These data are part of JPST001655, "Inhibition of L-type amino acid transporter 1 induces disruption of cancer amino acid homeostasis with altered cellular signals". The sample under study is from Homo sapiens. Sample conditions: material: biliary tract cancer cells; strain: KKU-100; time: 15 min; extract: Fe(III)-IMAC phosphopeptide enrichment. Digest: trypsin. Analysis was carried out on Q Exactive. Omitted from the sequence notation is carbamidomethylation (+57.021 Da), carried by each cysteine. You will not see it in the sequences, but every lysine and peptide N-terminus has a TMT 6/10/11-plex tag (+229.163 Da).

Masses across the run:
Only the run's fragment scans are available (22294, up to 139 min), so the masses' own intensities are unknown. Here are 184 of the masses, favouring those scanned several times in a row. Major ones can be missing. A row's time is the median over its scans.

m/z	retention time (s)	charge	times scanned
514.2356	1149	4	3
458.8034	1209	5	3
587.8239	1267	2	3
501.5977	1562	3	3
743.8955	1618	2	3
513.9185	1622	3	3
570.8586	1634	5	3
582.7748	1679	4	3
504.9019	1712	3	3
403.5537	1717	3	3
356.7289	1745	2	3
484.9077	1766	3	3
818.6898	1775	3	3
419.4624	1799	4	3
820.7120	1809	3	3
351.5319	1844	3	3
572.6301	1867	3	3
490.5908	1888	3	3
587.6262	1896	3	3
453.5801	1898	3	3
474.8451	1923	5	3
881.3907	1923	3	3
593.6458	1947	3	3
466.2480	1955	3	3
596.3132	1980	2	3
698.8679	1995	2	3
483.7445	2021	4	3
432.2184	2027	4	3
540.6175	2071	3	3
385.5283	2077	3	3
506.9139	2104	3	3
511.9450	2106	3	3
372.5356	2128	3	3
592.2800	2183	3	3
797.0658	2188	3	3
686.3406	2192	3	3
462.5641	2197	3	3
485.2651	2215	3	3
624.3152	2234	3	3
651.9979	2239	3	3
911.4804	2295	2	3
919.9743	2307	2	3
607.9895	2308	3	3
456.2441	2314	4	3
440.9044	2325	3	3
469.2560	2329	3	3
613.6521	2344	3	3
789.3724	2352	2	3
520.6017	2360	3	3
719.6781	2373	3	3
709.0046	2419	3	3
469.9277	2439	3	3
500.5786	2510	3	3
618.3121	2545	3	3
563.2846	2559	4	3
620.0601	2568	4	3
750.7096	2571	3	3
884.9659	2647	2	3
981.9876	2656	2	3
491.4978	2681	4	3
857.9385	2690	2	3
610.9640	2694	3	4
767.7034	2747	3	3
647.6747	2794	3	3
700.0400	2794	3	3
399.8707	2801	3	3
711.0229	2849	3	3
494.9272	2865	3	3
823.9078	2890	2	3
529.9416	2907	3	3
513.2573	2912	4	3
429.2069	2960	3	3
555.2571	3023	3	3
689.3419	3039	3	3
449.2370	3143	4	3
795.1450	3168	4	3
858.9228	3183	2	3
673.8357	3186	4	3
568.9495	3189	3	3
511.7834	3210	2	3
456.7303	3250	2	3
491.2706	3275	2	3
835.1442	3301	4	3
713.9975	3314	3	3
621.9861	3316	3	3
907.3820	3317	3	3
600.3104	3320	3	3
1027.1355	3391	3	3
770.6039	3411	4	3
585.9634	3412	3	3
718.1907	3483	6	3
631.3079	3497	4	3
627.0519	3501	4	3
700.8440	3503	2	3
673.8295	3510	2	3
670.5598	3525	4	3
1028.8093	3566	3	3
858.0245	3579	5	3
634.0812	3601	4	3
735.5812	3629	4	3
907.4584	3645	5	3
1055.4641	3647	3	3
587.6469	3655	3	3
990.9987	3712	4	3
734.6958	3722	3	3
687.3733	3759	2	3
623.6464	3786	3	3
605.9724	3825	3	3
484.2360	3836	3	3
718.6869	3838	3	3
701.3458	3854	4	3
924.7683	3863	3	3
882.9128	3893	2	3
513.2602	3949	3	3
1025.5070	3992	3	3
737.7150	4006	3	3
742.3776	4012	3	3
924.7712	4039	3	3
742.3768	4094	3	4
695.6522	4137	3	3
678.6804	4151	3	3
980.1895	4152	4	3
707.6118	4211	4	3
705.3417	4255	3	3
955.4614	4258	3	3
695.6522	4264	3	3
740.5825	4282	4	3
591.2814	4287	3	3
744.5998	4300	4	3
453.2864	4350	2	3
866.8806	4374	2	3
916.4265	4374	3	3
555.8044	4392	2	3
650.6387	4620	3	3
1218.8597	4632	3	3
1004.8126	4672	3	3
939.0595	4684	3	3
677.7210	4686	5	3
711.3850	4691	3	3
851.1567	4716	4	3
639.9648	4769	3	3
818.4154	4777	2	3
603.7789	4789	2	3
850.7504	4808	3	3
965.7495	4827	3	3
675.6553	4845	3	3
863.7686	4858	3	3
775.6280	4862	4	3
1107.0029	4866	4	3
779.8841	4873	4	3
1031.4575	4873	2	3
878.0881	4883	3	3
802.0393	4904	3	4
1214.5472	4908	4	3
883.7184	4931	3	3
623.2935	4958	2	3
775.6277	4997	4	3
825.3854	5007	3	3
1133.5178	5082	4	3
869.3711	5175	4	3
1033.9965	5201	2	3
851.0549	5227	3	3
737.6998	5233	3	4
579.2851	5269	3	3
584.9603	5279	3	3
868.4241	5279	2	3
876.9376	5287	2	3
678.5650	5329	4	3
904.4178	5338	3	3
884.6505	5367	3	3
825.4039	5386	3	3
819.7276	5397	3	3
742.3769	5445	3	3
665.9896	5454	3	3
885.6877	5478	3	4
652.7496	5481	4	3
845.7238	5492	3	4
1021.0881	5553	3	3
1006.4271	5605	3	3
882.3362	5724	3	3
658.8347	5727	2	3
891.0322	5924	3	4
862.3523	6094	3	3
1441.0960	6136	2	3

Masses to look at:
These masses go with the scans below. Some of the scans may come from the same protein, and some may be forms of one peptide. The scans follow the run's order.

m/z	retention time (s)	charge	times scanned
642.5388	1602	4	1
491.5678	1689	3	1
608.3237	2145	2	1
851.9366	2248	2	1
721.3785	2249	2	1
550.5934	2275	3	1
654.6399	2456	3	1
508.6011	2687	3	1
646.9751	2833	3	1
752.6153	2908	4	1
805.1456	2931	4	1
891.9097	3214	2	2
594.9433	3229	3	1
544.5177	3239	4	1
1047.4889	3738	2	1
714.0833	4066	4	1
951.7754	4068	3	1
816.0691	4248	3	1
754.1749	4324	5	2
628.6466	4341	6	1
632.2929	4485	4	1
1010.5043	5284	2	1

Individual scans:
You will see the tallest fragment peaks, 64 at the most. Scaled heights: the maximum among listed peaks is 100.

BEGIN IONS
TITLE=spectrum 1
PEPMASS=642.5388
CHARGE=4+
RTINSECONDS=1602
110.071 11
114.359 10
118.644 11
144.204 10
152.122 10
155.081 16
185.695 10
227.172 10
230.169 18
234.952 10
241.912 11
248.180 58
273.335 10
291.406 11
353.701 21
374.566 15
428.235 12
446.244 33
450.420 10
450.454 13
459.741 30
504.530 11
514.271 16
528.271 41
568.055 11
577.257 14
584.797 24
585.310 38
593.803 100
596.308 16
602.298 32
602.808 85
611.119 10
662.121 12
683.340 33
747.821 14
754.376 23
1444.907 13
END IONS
Likeliest peptide: no confident match

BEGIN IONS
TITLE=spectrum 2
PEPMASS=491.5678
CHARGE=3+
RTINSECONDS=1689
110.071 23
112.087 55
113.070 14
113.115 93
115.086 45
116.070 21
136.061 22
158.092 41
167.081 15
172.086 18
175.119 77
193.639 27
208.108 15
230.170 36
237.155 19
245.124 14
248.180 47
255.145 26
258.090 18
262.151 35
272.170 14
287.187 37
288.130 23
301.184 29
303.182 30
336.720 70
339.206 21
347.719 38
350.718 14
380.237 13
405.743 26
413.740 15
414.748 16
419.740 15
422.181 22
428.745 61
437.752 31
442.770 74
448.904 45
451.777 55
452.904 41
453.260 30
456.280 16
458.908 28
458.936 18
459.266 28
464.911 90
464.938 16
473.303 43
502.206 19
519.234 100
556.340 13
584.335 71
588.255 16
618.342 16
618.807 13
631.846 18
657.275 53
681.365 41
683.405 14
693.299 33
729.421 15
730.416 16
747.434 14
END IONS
Likeliest peptide: RSQVSS[+79.9663]PCSR - probable, 95%
Source protein: Adenine DNA glycosylase (MUTYH, Q9UIF7)
Fragment assignments:
  112.087 immonium R-NH3
  158.092 y1-NH3
  175.119 y1
  193.639 b1^2+
  230.170 tag ion
  237.155 b2^2+
  245.124 y2-NH3
  262.151 y2
  301.184 b3^2+
  350.718 b4^2+
  422.181 y3
  428.745 b6-H3PO4^2+
  456.280 b2-NH3
  458.908 precursor-H3PO4^3+
  473.303 b2
  502.206 y4-NH3
  519.234 y4
  584.335 b3-NH3
  588.255 y5-H3PO4
  683.405 b4-NH3

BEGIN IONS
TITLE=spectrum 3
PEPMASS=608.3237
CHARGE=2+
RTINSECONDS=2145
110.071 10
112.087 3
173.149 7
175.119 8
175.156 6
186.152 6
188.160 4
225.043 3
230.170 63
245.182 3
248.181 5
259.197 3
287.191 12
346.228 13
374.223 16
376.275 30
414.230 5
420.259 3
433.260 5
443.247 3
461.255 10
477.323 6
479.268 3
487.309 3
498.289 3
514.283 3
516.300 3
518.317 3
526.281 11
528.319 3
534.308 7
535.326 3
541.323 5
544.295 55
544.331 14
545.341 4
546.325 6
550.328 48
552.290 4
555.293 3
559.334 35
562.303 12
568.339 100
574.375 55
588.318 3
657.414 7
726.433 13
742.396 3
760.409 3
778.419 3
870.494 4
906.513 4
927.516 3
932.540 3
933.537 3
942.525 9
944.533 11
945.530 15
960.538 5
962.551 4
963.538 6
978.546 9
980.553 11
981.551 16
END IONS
Likeliest peptide: GSST[+79.9663]PTK - secure, 99%
Source protein: C-Jun-amino-terminal kinase-interacting protein 4 (SPAG9, O60271)
Fragment assignments:
  230.170 tag ion
  259.197 a1
  287.191 b1
  346.228 a2
  374.223 b2
  376.275 y1
  433.260 a3
  443.247 b3-H2O
  461.255 b3
  477.323 y2
  544.295 b4-H3PO4
  559.334 precursor-H3PO4^2+
  574.375 y3
  657.414 y4-H3PO4
  742.396 b6-H3PO4

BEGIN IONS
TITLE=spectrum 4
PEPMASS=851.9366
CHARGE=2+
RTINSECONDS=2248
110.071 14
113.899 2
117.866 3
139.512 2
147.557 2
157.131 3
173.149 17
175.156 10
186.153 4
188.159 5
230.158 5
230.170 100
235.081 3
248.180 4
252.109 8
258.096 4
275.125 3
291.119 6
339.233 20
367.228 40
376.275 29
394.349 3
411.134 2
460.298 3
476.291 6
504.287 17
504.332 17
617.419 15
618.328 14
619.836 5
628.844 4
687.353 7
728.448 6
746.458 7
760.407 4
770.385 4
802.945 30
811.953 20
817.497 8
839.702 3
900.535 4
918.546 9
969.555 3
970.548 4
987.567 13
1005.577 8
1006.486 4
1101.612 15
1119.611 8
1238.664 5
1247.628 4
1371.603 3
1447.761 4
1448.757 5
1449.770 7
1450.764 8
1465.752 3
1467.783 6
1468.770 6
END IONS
Likeliest peptide: HHNS[+79.9663]TAELQK - probable, 85%; else HHNST[+79.9663]AELQK - outside chance, 10%
The site of the modification is ambiguous.
Source protein: Multidrug resistance-associated protein 1 (ABCC1, P33527)
Fragment assignments, assuming the first:
  110.071 immonium H
  230.170 tag ion
  252.109 int(HN)
  339.233 a1
  367.228 b1
  376.275 y1
  476.291 a2
  504.287 b2
  504.332 y2
  617.419 y3
  618.328 b3
  619.836 y9-H3PO4^2+
  687.353 b4-H3PO4
  728.448 y4-H2O
  746.458 y4
  802.945 precursor-H3PO4^2+
  817.497 y5
  900.535 y6-H2O
  918.546 y6
  987.567 y7-H3PO4
  1101.612 y8-H3PO4
  1238.664 y9-H3PO4

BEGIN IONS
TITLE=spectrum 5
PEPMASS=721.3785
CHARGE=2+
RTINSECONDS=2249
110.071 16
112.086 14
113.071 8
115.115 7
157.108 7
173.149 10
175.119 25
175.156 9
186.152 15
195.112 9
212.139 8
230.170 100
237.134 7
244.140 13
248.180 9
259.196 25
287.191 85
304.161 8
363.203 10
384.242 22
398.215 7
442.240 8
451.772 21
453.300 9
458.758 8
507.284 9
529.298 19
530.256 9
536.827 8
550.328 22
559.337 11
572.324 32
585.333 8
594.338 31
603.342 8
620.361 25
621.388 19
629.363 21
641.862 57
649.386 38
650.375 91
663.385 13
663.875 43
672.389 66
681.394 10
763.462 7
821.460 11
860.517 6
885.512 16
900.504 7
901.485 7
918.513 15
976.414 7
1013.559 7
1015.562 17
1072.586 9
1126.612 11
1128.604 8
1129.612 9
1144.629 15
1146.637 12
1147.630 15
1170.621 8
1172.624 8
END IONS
Likeliest peptide: GPPPAPRPTS[+79.9663]R - secure, 98%
Source protein: RNA-binding protein FXR2 (FXR2, P51116)
Fragment assignments:
  112.086 immonium R-NH3
  157.108 y1-H2O
  175.119 y1
  230.170 tag ion
  244.140 y2-H3PO4
  259.196 a1
  287.191 b1
  363.203 int(PPPA)
  384.242 b2
  442.240 y4-H3PO4
  451.772 b7^2+
  453.300 a3
  529.298 y10-H3PO4^2+
  585.333 b10-H3PO4^2+
  621.388 a5
  649.386 b5
  672.389 precursor-H3PO4^2+
  885.512 b7-NH3

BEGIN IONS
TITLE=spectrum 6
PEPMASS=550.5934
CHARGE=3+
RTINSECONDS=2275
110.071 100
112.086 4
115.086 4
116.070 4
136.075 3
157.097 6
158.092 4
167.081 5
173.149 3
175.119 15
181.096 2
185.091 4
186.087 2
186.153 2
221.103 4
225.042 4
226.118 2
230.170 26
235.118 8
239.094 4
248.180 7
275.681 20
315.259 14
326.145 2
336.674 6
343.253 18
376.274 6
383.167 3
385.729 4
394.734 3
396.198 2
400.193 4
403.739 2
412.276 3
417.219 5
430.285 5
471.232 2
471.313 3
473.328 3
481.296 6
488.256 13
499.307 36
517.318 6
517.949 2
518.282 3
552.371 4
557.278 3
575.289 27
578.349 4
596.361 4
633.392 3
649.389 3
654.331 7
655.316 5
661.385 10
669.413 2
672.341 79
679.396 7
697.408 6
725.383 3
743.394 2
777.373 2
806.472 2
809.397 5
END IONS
Likeliest peptide: ISS[+79.9663]PM[+15.9949]HPSAGGQR - secure, 98%
Source protein: Transcription elongation factor SPT5 (SUPT5H, O00267)
Fragment assignments:
  110.071 immonium H
  112.086 immonium R-NH3
  157.097 int(PS-CO)
  158.092 y1-NH3
  167.081 int(PS-H2O)
  175.119 y1
  185.091 int(PS)
  186.087 int(GQ)
  230.170 tag ion
  235.118 int(HP)
  315.259 a1
  336.674 y7^2+
  343.253 b1
  396.198 y8-H2O^2+
  400.193 y4-NH3
  412.276 b2-H2O
  417.219 y4
  430.285 b2
  471.232 y5-NH3
  488.256 y5
  499.307 b3-H3PO4
  557.278 y6-H2O
  575.289 y6
  596.361 b4-H3PO4
  654.331 y7-H2O
  655.316 y7-NH3
  672.341 y7
  743.394 b5-H3PO4
  777.373 b5-CH4SO
  809.397 y8

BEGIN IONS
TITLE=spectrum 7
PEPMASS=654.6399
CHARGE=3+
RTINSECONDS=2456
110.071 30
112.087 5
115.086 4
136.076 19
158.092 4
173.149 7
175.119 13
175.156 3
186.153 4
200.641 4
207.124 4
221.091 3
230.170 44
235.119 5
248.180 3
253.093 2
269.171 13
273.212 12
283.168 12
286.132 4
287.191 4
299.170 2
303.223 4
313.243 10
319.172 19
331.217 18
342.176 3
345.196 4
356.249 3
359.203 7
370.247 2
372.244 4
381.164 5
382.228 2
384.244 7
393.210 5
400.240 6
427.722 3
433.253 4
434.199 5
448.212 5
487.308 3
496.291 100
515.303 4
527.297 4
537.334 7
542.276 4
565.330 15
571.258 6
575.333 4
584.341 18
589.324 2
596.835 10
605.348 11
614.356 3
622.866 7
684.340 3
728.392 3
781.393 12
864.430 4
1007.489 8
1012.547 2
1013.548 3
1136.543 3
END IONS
Likeliest peptide: TPHYGS[+79.9663]QTPLHDGSR - uncertain, 55%; else TPHYGSQT[+79.9663]PLHDGSR - uncertain, 45%
The site of the modification is ambiguous.
Source protein: Transcription elongation factor SPT5 (SUPT5H, O00267)
Fragment assignments, assuming the first:
  110.071 immonium H
  112.087 immonium R-NH3
  136.076 immonium Y
  158.092 y1-NH3
  175.119 y1
  230.170 tag ion
  283.168 b3^2+
  286.132 y5^2+
  303.223 a1
  319.172 y3
  331.217 b1
  393.210 b5^2+
  427.722 b6-H3PO4^2+
  434.199 y4
  537.334 a3
  542.276 b8-H3PO4^2+
  565.330 b3
  571.258 y5
  684.340 y6
  728.392 b4
  781.393 y7
  864.430 y8-H2O
  1136.543 y11-H3PO4

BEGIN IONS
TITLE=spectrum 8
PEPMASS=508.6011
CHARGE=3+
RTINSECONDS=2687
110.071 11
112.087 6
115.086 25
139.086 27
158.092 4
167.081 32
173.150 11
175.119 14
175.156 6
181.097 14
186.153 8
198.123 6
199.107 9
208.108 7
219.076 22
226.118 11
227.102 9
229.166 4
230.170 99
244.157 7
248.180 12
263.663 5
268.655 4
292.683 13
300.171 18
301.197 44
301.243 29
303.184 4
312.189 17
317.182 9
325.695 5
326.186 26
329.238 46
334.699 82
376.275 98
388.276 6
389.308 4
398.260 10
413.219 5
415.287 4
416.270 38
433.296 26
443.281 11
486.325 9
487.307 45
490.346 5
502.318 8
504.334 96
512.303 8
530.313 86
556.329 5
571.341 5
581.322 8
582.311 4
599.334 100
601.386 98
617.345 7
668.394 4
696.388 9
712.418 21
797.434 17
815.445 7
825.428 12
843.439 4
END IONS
Likeliest peptide: VSNS[+79.9663]PEPQK - secure, 99%
Source protein: C-Jun-amino-terminal kinase-interacting protein 4 (SPAG9, O60271)
Fragment assignments:
  198.123 int(PQ-CO)
  199.107 int(PE-CO)
  226.118 int(PQ)
  227.102 int(PE)
  230.170 tag ion
  244.157 y2-NH3^2+
  292.683 y3-NH3^2+
  301.197 y3^2+
  301.243 a1
  329.238 b1
  376.275 y1
  388.276 a2
  398.260 b2-H2O
  416.270 b2
  486.325 y2-H2O
  487.307 y2-NH3
  502.318 a3
  504.334 y2
  512.303 b3-H2O
  530.313 b3
  599.334 b4-H3PO4
  601.386 y3
  696.388 b5-H3PO4
  712.418 y4-H2O
  825.428 b6-H3PO4

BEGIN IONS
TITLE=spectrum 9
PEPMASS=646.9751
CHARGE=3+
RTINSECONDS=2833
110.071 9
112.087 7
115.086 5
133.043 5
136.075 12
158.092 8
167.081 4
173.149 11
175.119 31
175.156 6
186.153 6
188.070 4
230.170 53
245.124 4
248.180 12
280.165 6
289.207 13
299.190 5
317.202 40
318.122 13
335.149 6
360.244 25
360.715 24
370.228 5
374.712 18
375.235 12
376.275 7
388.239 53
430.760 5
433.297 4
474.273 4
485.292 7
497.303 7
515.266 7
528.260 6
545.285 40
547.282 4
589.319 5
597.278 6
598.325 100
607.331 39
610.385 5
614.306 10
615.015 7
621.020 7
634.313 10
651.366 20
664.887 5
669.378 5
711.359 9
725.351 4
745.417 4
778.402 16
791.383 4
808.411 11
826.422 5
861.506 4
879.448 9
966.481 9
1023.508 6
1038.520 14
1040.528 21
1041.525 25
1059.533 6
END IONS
Likeliest peptide: RQLSSSSSY[+79.9663]SGDISR - outside chance, 25%; else RQLS[+79.9663]SSSSYSGDISR - outside chance, 10%; else RQLSS[+79.9663]SSSYSGDISR - outside chance, 10%; else RQLSSSS[+79.9663]SYSGDISR - outside chance, 10%
The site of the modification is ambiguous.
Source protein: Multidrug resistance-associated protein 1 (ABCC1, P33527), if the peptide is right
Fragment assignments, assuming the first:
  112.087 immonium R-NH3
  136.075 immonium Y
  158.092 y1-NH3
  175.119 y1
  230.170 tag ion
  245.124 y2-NH3
  375.235 y3
  497.303 b2-NH3
  547.282 y5
  610.385 b3-NH3
  614.306 precursor-H3PO4^3+
  634.313 y6

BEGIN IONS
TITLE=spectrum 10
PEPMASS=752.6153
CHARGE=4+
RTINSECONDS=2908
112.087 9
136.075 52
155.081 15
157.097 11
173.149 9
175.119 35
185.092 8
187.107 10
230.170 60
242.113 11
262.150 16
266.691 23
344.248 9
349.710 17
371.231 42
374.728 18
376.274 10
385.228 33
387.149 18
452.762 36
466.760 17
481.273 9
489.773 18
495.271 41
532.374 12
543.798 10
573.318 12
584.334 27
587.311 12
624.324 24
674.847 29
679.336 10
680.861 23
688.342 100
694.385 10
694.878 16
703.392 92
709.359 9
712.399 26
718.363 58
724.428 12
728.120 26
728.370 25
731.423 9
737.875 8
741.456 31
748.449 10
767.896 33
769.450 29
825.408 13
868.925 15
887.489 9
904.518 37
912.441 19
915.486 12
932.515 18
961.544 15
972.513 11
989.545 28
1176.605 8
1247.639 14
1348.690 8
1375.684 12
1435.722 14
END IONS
Likeliest peptide: RTGGPAYGPSSDVSTAS[+79.9663]ETESEKR - favoured, 80%; else RTGGPAYGPSSDVSTASET[+79.9663]ESEKR - outside chance, 15%
The site of the modification is ambiguous.
Source protein: RNA-binding protein FXR2 (FXR2, P51116)
Fragment assignments, assuming the first:
  112.087 immonium R-NH3
  136.075 immonium Y
  155.081 int(GP)
  157.097 int(PS-CO)
  175.119 y1
  185.092 int(PS)
  187.107 int(VS)
  230.170 tag ion
  242.113 int(GPS)
  266.691 y2^2+
  349.710 b5^2+
  374.728 y4^2+
  385.228 b6^2+
  387.149 int(PSSD)
  466.760 b7^2+
  489.773 y6^2+
  495.271 b8^2+
  532.374 y2
  543.798 b9^2+
  584.334 b4-NH3
  587.311 b10^2+
  624.324 y9-H3PO4^2+
  674.847 y10-H3PO4^2+
  679.336 b12-H2O^2+
  688.342 b12^2+
  718.363 y11-H3PO4^2+
  728.120 precursor-H3PO4^4+
  728.370 precursor-H3PO4^4+ isotope
  731.423 y4-NH3
  737.875 b13^2+
  741.456 a6
  748.449 y4
  767.896 y12-H3PO4^2+
  769.450 b6
  825.408 y13-H3PO4^2+
  868.925 y14-H3PO4^2+
  904.518 a7
  912.441 y15-H3PO4^2+
  915.486 b7-NH3
  932.515 b7
  972.513 b8-NH3
  1176.605 y8-H3PO4
  1247.639 y9-H3PO4
  1348.690 y10-H3PO4
  1375.684 b12
  1435.722 y11-H3PO4

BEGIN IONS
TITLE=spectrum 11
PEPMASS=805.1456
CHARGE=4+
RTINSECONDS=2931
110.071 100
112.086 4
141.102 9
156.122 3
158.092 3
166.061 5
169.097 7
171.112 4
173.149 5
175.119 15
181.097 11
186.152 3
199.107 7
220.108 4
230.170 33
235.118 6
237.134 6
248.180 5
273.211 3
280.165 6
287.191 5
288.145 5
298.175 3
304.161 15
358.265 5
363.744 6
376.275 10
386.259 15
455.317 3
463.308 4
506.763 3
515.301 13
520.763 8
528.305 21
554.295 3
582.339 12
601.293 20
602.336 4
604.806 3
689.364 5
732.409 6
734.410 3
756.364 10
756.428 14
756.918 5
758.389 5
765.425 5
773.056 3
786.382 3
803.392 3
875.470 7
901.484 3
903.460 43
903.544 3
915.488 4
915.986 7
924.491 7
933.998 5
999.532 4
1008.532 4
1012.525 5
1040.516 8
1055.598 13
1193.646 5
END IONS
Likeliest peptide: GVESSDVHPAPTVQQM[+15.9949]SS[+79.9663]PKPAEER - probable, 85%; else GVESSDVHPAPTVQQM[+15.9949]S[+79.9663]SPKPAEER - outside chance, 10%; else GVESSDVHPAPT[+79.9663]VQQM[+15.9949]SSPKPAEER - outside chance, 5%
The site of the modification is ambiguous.
Source protein: RNA-binding protein 20 (RBM20, Q5T481)
Fragment assignments, assuming the first:
  110.071 immonium H
  112.086 immonium R-NH3
  141.102 int(PA-CO)
  158.092 y1-NH3
  169.097 int(PA)
  171.112 int(PT-CO)
  175.119 y1
  181.097 int(PT-H2O)
  199.107 int(PT)
  230.170 tag ion
  235.118 int(HP)
  237.134 int(VH)
  280.165 int(PTV-H2O)
  287.191 b1
  298.175 int(PTV)
  304.161 y2
  358.265 a2
  386.259 b2
  455.317 int(PK)
  515.301 b3
  520.763 b8^2+
  528.305 y7^2+
  554.295 int(PTVQQ)
  601.293 y5
  602.336 b4
  604.806 b10^2+
  689.364 b5
  786.382 b6-H2O
  875.470 a7
  903.460 b7
  1012.525 a8
  1040.516 b8
  1055.598 y7

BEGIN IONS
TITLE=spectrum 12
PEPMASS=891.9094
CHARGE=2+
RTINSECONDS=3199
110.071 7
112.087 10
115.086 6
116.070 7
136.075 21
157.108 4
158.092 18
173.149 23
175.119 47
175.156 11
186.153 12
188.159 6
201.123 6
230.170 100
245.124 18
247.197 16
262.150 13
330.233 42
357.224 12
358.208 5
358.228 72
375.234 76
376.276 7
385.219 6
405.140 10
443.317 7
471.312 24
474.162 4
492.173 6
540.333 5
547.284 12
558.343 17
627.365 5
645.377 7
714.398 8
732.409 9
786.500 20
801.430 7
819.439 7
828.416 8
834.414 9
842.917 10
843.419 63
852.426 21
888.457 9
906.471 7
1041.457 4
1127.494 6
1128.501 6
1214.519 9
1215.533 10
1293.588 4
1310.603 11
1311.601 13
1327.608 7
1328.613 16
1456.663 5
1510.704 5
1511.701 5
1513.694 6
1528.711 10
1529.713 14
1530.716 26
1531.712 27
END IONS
Likeliest peptide: QLSSSSSYS[+79.9663]GDISR - probable, 90%; else QLSSSSS[+79.9663]YSGDISR - outside chance, 5%
The site of the modification is ambiguous.
Source protein: Multidrug resistance-associated protein 1 (ABCC1, P33527)
Fragment assignments, assuming the first:
  112.087 immonium R-NH3
  136.075 immonium Y
  157.108 y1-H2O
  158.092 y1-NH3
  175.119 y1
  201.123 int(LS)
  230.170 tag ion
  245.124 y2-NH3
  262.150 y2
  330.233 a1
  357.224 y3-H2O
  358.208 y3-NH3
  358.228 b1
  375.234 y3
  443.317 a2
  471.312 b2
  540.333 b3-H2O
  547.284 y5
  558.343 b3
  627.365 b4-H2O
  645.377 b4
  714.398 b5-H2O
  732.409 b5
  801.430 b6-H2O
  819.439 b6
  842.917 precursor-H3PO4^2+
  888.457 b7-H2O
  906.471 b7
  1127.494 y11-H3PO4
  1128.501 y11-H3PO4 isotope
  1214.519 y12-H3PO4
  1310.603 b11-H3PO4
  1311.601 b11-H3PO4 isotope
  1327.608 y13-H3PO4

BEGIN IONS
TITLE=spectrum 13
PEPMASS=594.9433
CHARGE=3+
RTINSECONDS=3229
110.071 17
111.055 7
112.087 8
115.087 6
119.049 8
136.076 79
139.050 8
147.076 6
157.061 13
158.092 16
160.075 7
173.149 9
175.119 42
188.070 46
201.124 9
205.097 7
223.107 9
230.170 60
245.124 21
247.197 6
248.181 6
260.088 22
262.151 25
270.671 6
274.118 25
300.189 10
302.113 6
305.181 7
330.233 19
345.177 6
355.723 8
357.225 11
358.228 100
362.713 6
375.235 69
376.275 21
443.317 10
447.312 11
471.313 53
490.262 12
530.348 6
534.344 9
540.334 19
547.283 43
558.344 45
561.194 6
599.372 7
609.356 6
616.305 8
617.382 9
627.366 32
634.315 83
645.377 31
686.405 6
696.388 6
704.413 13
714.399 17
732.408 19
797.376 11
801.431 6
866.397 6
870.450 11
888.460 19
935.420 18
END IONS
Same neutral mass as scan 12, in a different charge state. A modification may sit on another residue here, which would move the fragments between the two sites. The peaks in common include that scan's b2, b3, b4, b5, y1, y2, y3 and y5.
Likeliest peptide: QLSSSSS[+79.9663]YSGDISR - favoured, 75%; else QLSSSS[+79.9663]SYSGDISR - outside chance, 20%
The site of the modification is ambiguous.
Source protein: Multidrug resistance-associated protein 1 (ABCC1, P33527)
Fragment assignments, assuming the first:
  112.087 immonium R-NH3
  136.076 immonium Y
  158.092 y1-NH3
  175.119 y1
  201.124 int(LS)
  230.170 tag ion
  245.124 y2-NH3
  260.088 int(SGD)
  262.151 y2
  330.233 a1
  357.225 y3-H2O
  358.228 b1
  375.235 y3
  443.317 a2
  471.313 b2
  490.262 y4
  530.348 a3
  540.334 b3-H2O
  547.283 y5
  558.344 b3
  616.305 y6-H2O
  617.382 a4
  627.366 b4-H2O
  634.315 y6
  645.377 b4
  704.413 a5
  714.399 b5-H2O
  732.408 b5
  797.376 y7
  801.431 b6-H2O
  866.397 y8-H3PO4
  888.460 b7-H3PO4

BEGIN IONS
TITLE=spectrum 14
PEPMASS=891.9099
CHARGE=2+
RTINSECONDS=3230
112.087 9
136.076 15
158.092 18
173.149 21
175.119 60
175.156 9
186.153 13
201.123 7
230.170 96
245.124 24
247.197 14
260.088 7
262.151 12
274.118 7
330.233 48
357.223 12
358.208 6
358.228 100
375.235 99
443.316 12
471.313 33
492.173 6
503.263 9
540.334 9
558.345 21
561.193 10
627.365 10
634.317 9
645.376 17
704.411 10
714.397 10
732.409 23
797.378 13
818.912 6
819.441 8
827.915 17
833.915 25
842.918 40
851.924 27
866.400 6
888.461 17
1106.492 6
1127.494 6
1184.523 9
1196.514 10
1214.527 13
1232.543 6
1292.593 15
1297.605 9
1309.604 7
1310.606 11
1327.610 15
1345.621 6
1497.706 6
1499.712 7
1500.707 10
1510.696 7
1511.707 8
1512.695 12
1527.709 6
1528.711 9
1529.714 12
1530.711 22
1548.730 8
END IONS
The same precursor as scan 12. A modification may sit on another residue here, which would move the fragments between the two sites. The peaks in common include scan 12's b2, b3, b4, b5, b6, y1, y2 and y3.
Likeliest peptide: QLSSSSS[+79.9663]YSGDISR - secure, 98%
Source protein: Multidrug resistance-associated protein 1 (ABCC1, P33527)
Fragment assignments:
  112.087 immonium R-NH3
  136.076 immonium Y
  158.092 y1-NH3
  175.119 y1
  201.123 int(LS)
  230.170 tag ion
  245.124 y2-NH3
  260.088 int(SGD)
  262.151 y2
  330.233 a1
  357.223 y3-H2O
  358.208 y3-NH3
  358.228 b1
  375.235 y3
  443.316 a2
  471.313 b2
  540.334 b3-H2O
  558.345 b3
  627.365 b4-H2O
  634.317 y6
  645.376 b4
  704.411 a5
  714.397 b5-H2O
  732.409 b5
  797.378 y7
  819.441 b6
  842.918 precursor-H3PO4^2+
  866.400 y8-H3PO4
  888.461 b7-H3PO4
  1127.494 y11-H3PO4
  1214.527 y12-H3PO4
  1310.606 b11-H3PO4
  1327.610 y13-H3PO4

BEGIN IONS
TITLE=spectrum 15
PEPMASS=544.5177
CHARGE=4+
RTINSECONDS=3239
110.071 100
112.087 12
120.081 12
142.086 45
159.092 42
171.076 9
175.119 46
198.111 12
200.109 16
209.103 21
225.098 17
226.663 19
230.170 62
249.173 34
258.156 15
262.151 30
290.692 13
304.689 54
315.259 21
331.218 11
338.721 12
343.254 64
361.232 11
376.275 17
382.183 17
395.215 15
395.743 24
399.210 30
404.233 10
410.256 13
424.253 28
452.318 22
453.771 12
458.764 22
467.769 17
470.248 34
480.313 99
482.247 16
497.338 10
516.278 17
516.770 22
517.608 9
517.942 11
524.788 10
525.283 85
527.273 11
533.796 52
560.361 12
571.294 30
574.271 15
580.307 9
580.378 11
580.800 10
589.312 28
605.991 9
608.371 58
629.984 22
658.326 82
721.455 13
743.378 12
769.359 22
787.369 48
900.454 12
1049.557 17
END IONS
Likeliest peptide: LHQLS[+79.9663]GSDQLESTAHSR - probable, 95%
Source protein: C-Jun-amino-terminal kinase-interacting protein 4 (SPAG9, O60271)
Fragment assignments:
  110.071 immonium H
  112.087 immonium R-NH3
  175.119 y1
  200.109 y3^2+
  209.103 int(AH)
  225.098 int(HS)
  230.170 tag ion
  262.151 y2
  304.689 b3^2+
  315.259 a1
  343.254 b1
  361.232 b4^2+
  382.183 y3-NH3
  395.743 b5-H3PO4^2+
  399.210 y3
  424.253 b6-H3PO4^2+
  452.318 a2
  467.769 b7-H3PO4^2+
  470.248 y4
  480.313 b2
  525.283 b8-H3PO4^2+
  571.294 y5
  574.271 b8^2+
  580.378 a3
  589.312 b9-H3PO4^2+
  608.371 b3
  658.326 y6
  721.455 b4
  769.359 y7-H2O
  787.369 y7
  900.454 y8
  1049.557 b8-H3PO4

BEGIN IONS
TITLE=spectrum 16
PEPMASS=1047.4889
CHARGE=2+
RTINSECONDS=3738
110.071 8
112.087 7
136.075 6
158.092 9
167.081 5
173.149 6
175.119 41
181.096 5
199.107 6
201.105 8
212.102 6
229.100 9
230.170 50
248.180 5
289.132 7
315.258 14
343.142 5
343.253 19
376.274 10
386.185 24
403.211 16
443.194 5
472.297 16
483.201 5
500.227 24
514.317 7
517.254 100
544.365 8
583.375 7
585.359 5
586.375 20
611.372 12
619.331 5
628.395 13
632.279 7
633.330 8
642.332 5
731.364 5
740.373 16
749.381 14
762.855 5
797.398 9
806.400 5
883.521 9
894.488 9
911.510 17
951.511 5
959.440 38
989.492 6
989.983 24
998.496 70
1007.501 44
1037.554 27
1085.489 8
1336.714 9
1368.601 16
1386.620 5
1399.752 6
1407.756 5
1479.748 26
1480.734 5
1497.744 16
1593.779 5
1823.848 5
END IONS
Likeliest peptide: IERPGEGS[+79.9663]PMVDNPMR - secure, 99%
Source protein: E3 ubiquitin-protein ligase UHRF1 (UHRF1, Q96T88)
Fragment assignments:
  112.087 immonium R-NH3
  158.092 y1-NH3
  175.119 y1
  201.105 int(PM-CO)
  212.102 int(NP)
  229.100 int(PM)
  230.170 tag ion
  289.132 y2-NH3
  315.258 a1
  343.142 int(NPM)
  343.253 b1
  386.185 y3-NH3
  403.211 y3
  443.194 int(PMVD)
  472.297 b2
  500.227 y4-NH3
  517.254 y4
  611.372 b3-NH3
  628.395 b3
  632.279 y5
  633.330 b10-H3PO4^2+
  740.373 b12-H3PO4^2+
  762.855 y14-H3PO4^2+
  797.398 b13-H3PO4^2+
  883.521 a6
  894.488 b6-NH3
  911.510 b6
  951.511 b7-NH3
  959.440 y8
  998.496 precursor-H3PO4^2+
  1037.554 b8-H3PO4
  1085.489 y10-H3PO4
  1368.601 y13-H3PO4
  1479.748 b12-H3PO4
  1593.779 b13-H3PO4

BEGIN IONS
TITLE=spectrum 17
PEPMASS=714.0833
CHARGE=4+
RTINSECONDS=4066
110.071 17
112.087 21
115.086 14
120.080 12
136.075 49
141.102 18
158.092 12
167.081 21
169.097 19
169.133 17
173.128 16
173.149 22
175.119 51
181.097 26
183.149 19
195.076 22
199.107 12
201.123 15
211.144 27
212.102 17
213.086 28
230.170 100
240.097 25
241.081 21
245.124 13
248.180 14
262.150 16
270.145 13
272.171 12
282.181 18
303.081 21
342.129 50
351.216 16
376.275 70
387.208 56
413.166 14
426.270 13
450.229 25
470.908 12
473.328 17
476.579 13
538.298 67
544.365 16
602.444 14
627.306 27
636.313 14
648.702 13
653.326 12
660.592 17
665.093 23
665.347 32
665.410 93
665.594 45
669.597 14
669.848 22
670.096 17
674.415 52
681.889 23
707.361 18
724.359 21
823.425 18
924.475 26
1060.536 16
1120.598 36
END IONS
Likeliest peptide: GNRTDGS[+79.9663]IS[+79.9663]GDRQPVTVADYISR - favoured, 75%; else GNRT[+79.9663]DGSIS[+79.9663]GDRQPVTVADYISR - outside chance, 10%
The site of the modification is ambiguous.
Source protein: RNA-binding protein FXR2 (FXR2, P51116)
Fragment assignments, assuming the first:
  112.087 immonium R-NH3
  136.075 immonium Y
  158.092 y1-NH3
  175.119 y1
  230.170 tag ion
  245.124 y2-NH3
  262.150 y2
  387.208 b5^2+
  450.229 b7-H3PO4^2+
  538.298 y4
  653.326 y5
  724.359 y6
  823.425 y7
  924.475 y8
  1120.598 y10

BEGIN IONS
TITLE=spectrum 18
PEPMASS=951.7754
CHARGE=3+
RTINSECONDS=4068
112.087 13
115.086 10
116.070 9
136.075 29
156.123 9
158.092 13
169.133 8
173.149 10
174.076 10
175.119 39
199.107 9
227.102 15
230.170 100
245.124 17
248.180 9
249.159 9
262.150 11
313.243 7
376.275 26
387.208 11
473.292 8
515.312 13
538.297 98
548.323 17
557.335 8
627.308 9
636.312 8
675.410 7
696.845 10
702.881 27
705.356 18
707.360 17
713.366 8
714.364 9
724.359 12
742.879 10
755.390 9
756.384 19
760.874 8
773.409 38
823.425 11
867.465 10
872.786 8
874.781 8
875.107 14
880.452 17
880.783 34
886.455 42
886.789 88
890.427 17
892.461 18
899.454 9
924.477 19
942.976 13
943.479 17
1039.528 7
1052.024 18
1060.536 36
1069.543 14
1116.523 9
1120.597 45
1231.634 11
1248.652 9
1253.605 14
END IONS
Likeliest peptide: GNRTDGS[+79.9663]IS[+79.9663]GDRQPVTVADYISR - secure, 99%
Source protein: RNA-binding protein FXR2 (FXR2, P51116)
Fragment assignments:
  112.087 immonium R-NH3
  136.075 immonium Y
  158.092 y1-NH3
  175.119 y1
  230.170 tag ion
  245.124 y2-NH3
  262.150 y2
  387.208 b5^2+
  538.297 y4
  557.335 b3
  702.881 y12^2+
  724.359 y6
  755.390 b5-H2O
  756.384 b5-NH3
  773.409 b5
  823.425 y7
  899.454 b7-H3PO4
  924.477 y8
  1120.597 y10
  1231.634 y11-NH3
  1248.652 y11

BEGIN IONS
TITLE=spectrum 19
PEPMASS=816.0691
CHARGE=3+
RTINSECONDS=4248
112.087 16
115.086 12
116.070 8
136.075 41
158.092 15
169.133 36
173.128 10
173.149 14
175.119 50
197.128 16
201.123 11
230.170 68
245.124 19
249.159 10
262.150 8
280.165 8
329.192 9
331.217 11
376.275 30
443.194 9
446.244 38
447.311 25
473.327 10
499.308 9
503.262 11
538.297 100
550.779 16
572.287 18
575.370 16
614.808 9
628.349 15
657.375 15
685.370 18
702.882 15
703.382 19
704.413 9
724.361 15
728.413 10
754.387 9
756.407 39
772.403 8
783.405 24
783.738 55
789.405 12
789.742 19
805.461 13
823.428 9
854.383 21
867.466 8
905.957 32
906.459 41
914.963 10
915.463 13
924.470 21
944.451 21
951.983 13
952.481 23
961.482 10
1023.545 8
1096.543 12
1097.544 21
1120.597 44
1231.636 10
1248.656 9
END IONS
Relative to scan 18, this peptide measures about 407.12 Da lighter. Shared peaks include scan 18's y2, y4, y6, y7, y8, y10, y11 and y12^2+.
Likeliest peptide: TDGSIS[+79.9663]GDRQPVTVADYISR - favoured, 80%; else TDGS[+79.9663]ISGDRQPVTVADYISR - outside chance, 20%
The site of the modification is ambiguous.
Source protein: RNA-binding protein FXR2 (FXR2, P51116)
Fragment assignments, assuming the first:
  112.087 immonium R-NH3
  136.075 immonium Y
  158.092 y1-NH3
  169.133 int(PV-CO)
  173.128 int(SI-CO)
  175.119 y1
  197.128 int(PV)
  201.123 int(SI)
  230.170 tag ion
  245.124 y2-NH3
  262.150 y2
  331.217 b1
  446.244 b2
  503.262 b3
  538.297 y4
  550.779 b9-H3PO4^2+
  572.287 b4-H2O
  614.808 b10-H3PO4^2+
  685.370 b5-H2O
  702.882 y12^2+
  703.382 b5
  724.361 y6
  772.403 b6-H3PO4
  783.405 precursor-H3PO4^3+
  783.738 precursor-H3PO4^3+ isotope
  823.428 y7
  905.957 b16-H3PO4^2+
  906.459 y8-H2O
  924.470 y8
  944.451 b8-H3PO4
  951.983 y18-H3PO4^2+
  952.481 y18-H3PO4^2+ isotope
  1023.545 y9
  1120.597 y10
  1231.636 y11-NH3
  1248.656 y11

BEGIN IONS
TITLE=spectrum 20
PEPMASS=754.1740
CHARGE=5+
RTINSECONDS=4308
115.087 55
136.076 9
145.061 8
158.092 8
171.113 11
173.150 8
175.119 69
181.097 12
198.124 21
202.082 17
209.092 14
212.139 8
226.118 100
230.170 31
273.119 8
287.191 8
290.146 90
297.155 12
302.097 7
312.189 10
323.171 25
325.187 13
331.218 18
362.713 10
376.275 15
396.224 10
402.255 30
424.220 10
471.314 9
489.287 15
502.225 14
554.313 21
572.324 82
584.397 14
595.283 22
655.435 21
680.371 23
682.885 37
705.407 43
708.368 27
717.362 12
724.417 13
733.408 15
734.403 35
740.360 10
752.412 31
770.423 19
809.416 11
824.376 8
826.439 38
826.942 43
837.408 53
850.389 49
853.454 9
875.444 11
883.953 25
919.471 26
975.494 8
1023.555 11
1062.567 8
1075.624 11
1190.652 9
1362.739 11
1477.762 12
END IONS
Likeliest peptide: TAST[+79.9663]PTPPQTGGGLEPQANGETPQVAVIVRPDDR at M+1 - uncertain, 55%; else TASTPTPPQT[+79.9663]GGGLEPQAN[+0.9840]GETPQVAVIVRPDDR - outside chance, 30%
Source protein: Eukaryotic translation initiation factor 4 gamma 1 (EIF4G1, Q04637)
Fragment assignments, assuming the first:
  158.092 y1-NH3
  175.119 y1
  230.170 tag ion
  273.119 y2-NH3
  290.146 y2
  297.155 int(PQA)
  323.171 int(PPQ)
  325.187 int(PQV)
  331.218 b1
  396.224 int(PQVA)
  402.255 b2
  424.220 int(TPPQ)
  489.287 b3
  502.225 y4
  572.324 b4-H3PO4
  682.885 y12^2+
  733.408 y13^2+
  770.423 b6-H3PO4
  826.439 y15^2+
  826.942 y15^2+ isotope
  850.389 b6-H2O
  853.454 y7-NH3
  1023.555 y9-NH3

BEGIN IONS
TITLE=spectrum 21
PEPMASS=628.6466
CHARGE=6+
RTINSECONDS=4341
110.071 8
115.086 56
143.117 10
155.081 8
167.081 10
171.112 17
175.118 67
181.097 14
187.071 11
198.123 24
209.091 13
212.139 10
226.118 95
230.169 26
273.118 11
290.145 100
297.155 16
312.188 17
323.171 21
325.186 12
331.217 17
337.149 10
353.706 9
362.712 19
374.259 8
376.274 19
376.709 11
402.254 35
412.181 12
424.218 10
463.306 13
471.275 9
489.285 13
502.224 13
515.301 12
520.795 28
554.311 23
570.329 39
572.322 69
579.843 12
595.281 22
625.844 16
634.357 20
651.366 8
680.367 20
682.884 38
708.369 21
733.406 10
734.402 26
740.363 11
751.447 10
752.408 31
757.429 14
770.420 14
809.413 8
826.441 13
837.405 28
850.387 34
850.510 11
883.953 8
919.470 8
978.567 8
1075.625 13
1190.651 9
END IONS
Likeliest peptide: TASTPT[+79.9663]PPQTGGGLEPQAN[+0.9840]GETPQVAVIVRPDDR - probable, 85%
Source protein: Eukaryotic translation initiation factor 4 gamma 1 (EIF4G1, Q04637)
Fragment assignments:
  143.117 int(GL-CO)
  171.112 int(GL)
  175.118 y1
  187.071 int(AN[+0.9840])
  198.123 int(PQ-CO)
  226.118 int(PQ)
  230.169 tag ion
  273.118 y2-NH3
  290.145 y2
  297.155 int(PQA)
  323.171 int(PPQ)
  325.186 int(PQV)
  331.217 b1
  374.259 a2
  402.254 b2
  412.181 int(PQAN[+0.9840])
  424.218 int(PPQT)
  471.275 b3-H2O
  489.285 b3
  502.224 y4
  520.795 y9^2+
  570.329 y10^2+
  572.322 b4-H2O
  625.844 y11-NH3^2+
  634.357 y11^2+
  682.884 y12^2+
  733.406 y13^2+
  740.363 y6-NH3
  770.420 b6-H3PO4
  826.441 y15^2+
  850.387 b6-H2O
  883.953 y16^2+
  919.470 y17^2+

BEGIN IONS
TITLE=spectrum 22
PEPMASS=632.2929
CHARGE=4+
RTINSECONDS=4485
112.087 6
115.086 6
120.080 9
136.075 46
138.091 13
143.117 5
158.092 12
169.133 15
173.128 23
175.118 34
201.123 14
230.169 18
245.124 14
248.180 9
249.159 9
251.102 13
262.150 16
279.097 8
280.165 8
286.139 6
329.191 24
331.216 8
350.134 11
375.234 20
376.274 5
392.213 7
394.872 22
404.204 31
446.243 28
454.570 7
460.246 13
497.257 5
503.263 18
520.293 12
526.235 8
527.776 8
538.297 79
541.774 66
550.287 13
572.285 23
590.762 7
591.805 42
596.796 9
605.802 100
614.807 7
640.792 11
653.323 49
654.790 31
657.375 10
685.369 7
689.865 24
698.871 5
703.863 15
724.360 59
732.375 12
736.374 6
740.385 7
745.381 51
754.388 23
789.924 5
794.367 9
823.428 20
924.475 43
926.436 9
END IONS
Compared with scan 18, this peptide measures about 327.16 Da lighter. The peaks in common include scan 18's y1, y2, y4, y6, y7 and y8. Shifted by that mass: scan 18's b5 to 446.243 (b2 here).
Likeliest peptide: TDGS[+79.9663]IS[+79.9663]GDRQPVTVADYISR - secure, 99%
Source protein: RNA-binding protein FXR2 (FXR2, P51116)
Fragment assignments:
  112.087 immonium R-NH3
  136.075 immonium Y
  158.092 y1-NH3
  173.128 int(VT-CO)
  175.118 y1
  201.123 int(VT)
  230.169 tag ion
  245.124 y2-NH3
  251.102 int(DY-CO)
  262.150 y2
  279.097 int(DY)
  286.139 int(VAD)
  331.216 b1
  350.134 int(ADY)
  375.234 y3
  446.243 b2
  503.263 b3
  538.297 y4
  572.285 b4-H3PO4
  590.762 b9-H3PO4^2+
  653.323 y5
  654.790 b10-H3PO4^2+
  685.369 b5-H3PO4
  724.360 y6
  823.428 y7
  924.475 y8

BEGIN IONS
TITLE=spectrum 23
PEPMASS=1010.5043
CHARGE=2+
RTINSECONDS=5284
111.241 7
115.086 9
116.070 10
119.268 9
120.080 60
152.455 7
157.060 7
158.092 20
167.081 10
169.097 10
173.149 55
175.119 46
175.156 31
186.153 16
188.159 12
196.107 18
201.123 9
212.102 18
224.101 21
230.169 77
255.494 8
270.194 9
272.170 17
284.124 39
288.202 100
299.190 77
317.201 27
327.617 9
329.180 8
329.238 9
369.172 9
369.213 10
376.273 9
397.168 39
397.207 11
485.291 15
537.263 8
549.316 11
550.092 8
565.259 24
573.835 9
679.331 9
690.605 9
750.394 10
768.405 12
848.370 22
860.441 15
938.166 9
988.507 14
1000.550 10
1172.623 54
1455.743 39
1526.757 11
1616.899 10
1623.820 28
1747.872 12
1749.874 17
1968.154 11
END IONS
Likeliest peptide: no reliable match

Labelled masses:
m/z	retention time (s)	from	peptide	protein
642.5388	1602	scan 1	not assigned	-
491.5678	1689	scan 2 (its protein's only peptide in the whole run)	RSQVSS[+79.9663]PCSR	MUTYH (rests on one peptide)
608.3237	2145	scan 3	GSST[+79.9663]PTK	SPAG9
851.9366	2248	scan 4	HHNS[+79.9663]TAELQK (site uncertain)	ABCC1
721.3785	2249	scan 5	GPPPAPRPTS[+79.9663]R	FXR2
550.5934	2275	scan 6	ISS[+79.9663]PM[+15.9949]HPSAGGQR	SUPT5H
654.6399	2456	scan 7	TPHYGS[+79.9663]QTPLHDGSR (site uncertain)	SUPT5H
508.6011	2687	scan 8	VSNS[+79.9663]PEPQK	SPAG9
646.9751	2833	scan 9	RQLSSSSSY[+79.9663]SGDISR (only a guess)	ABCC1, if the peptide is right
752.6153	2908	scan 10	RTGGPAYGPSSDVSTAS[+79.9663]ETESEKR (site uncertain)	FXR2
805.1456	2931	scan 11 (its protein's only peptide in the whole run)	GVESSDVHPAPTVQQM[+15.9949]SS[+79.9663]PKPAEER (site uncertain)	RBM20 (rests on one peptide)
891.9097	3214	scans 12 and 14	QLSSSSS[+79.9663]YSGDISR	ABCC1
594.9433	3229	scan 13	QLSSSSS[+79.9663]YSGDISR (site uncertain)	ABCC1
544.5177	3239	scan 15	LHQLS[+79.9663]GSDQLESTAHSR	SPAG9
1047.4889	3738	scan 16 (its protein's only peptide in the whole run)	IERPGEGS[+79.9663]PMVDNPMR	UHRF1 (rests on one peptide)
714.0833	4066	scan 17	GNRTDGS[+79.9663]IS[+79.9663]GDRQPVTVADYISR (site uncertain)	FXR2
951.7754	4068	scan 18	GNRTDGS[+79.9663]IS[+79.9663]GDRQPVTVADYISR	FXR2
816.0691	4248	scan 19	TDGSIS[+79.9663]GDRQPVTVADYISR (site uncertain)	FXR2
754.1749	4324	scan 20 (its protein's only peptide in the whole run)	TAST[+79.9663]PTPPQTGGGLEPQANGETPQVAVIVRPDDR at M+1 (modification uncertain)	EIF4G1 (rests on one peptide)
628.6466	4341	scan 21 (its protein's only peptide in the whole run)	TASTPT[+79.9663]PPQTGGGLEPQAN[+0.9840]GETPQVAVIVRPDDR	EIF4G1 (rests on one peptide)
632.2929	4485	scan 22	TDGS[+79.9663]IS[+79.9663]GDRQPVTVADYISR	FXR2
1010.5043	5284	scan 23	not assigned	-

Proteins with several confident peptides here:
- Scans 3, 8 and 15: 3 peptides of C-Jun-amino-terminal kinase-interacting protein 4 (SPAG9, O60271). These scans cover residues 179-195, 248-256 and 362-368 of its 1321 residues.
- Scans 4, 12, 13 and 14: 2 peptides of Multidrug resistance-associated protein 1 (ABCC1, P33527). These scans cover residues 913-936 of its 1531 residues. Scan 9 may belong here too.
- Scans 5, 10, 17, 18, 19 and 22: 4 peptides of RNA-binding protein FXR2 (FXR2, P51116). These scans cover residues 437-460, 491-501 and 595-617 of its 673 residues.
- Scans 6 and 7: 2 peptides of Transcription elongation factor SPT5 (SUPT5H, O00267). These scans cover residues 669-681 and 799-813 of its 1087 residues.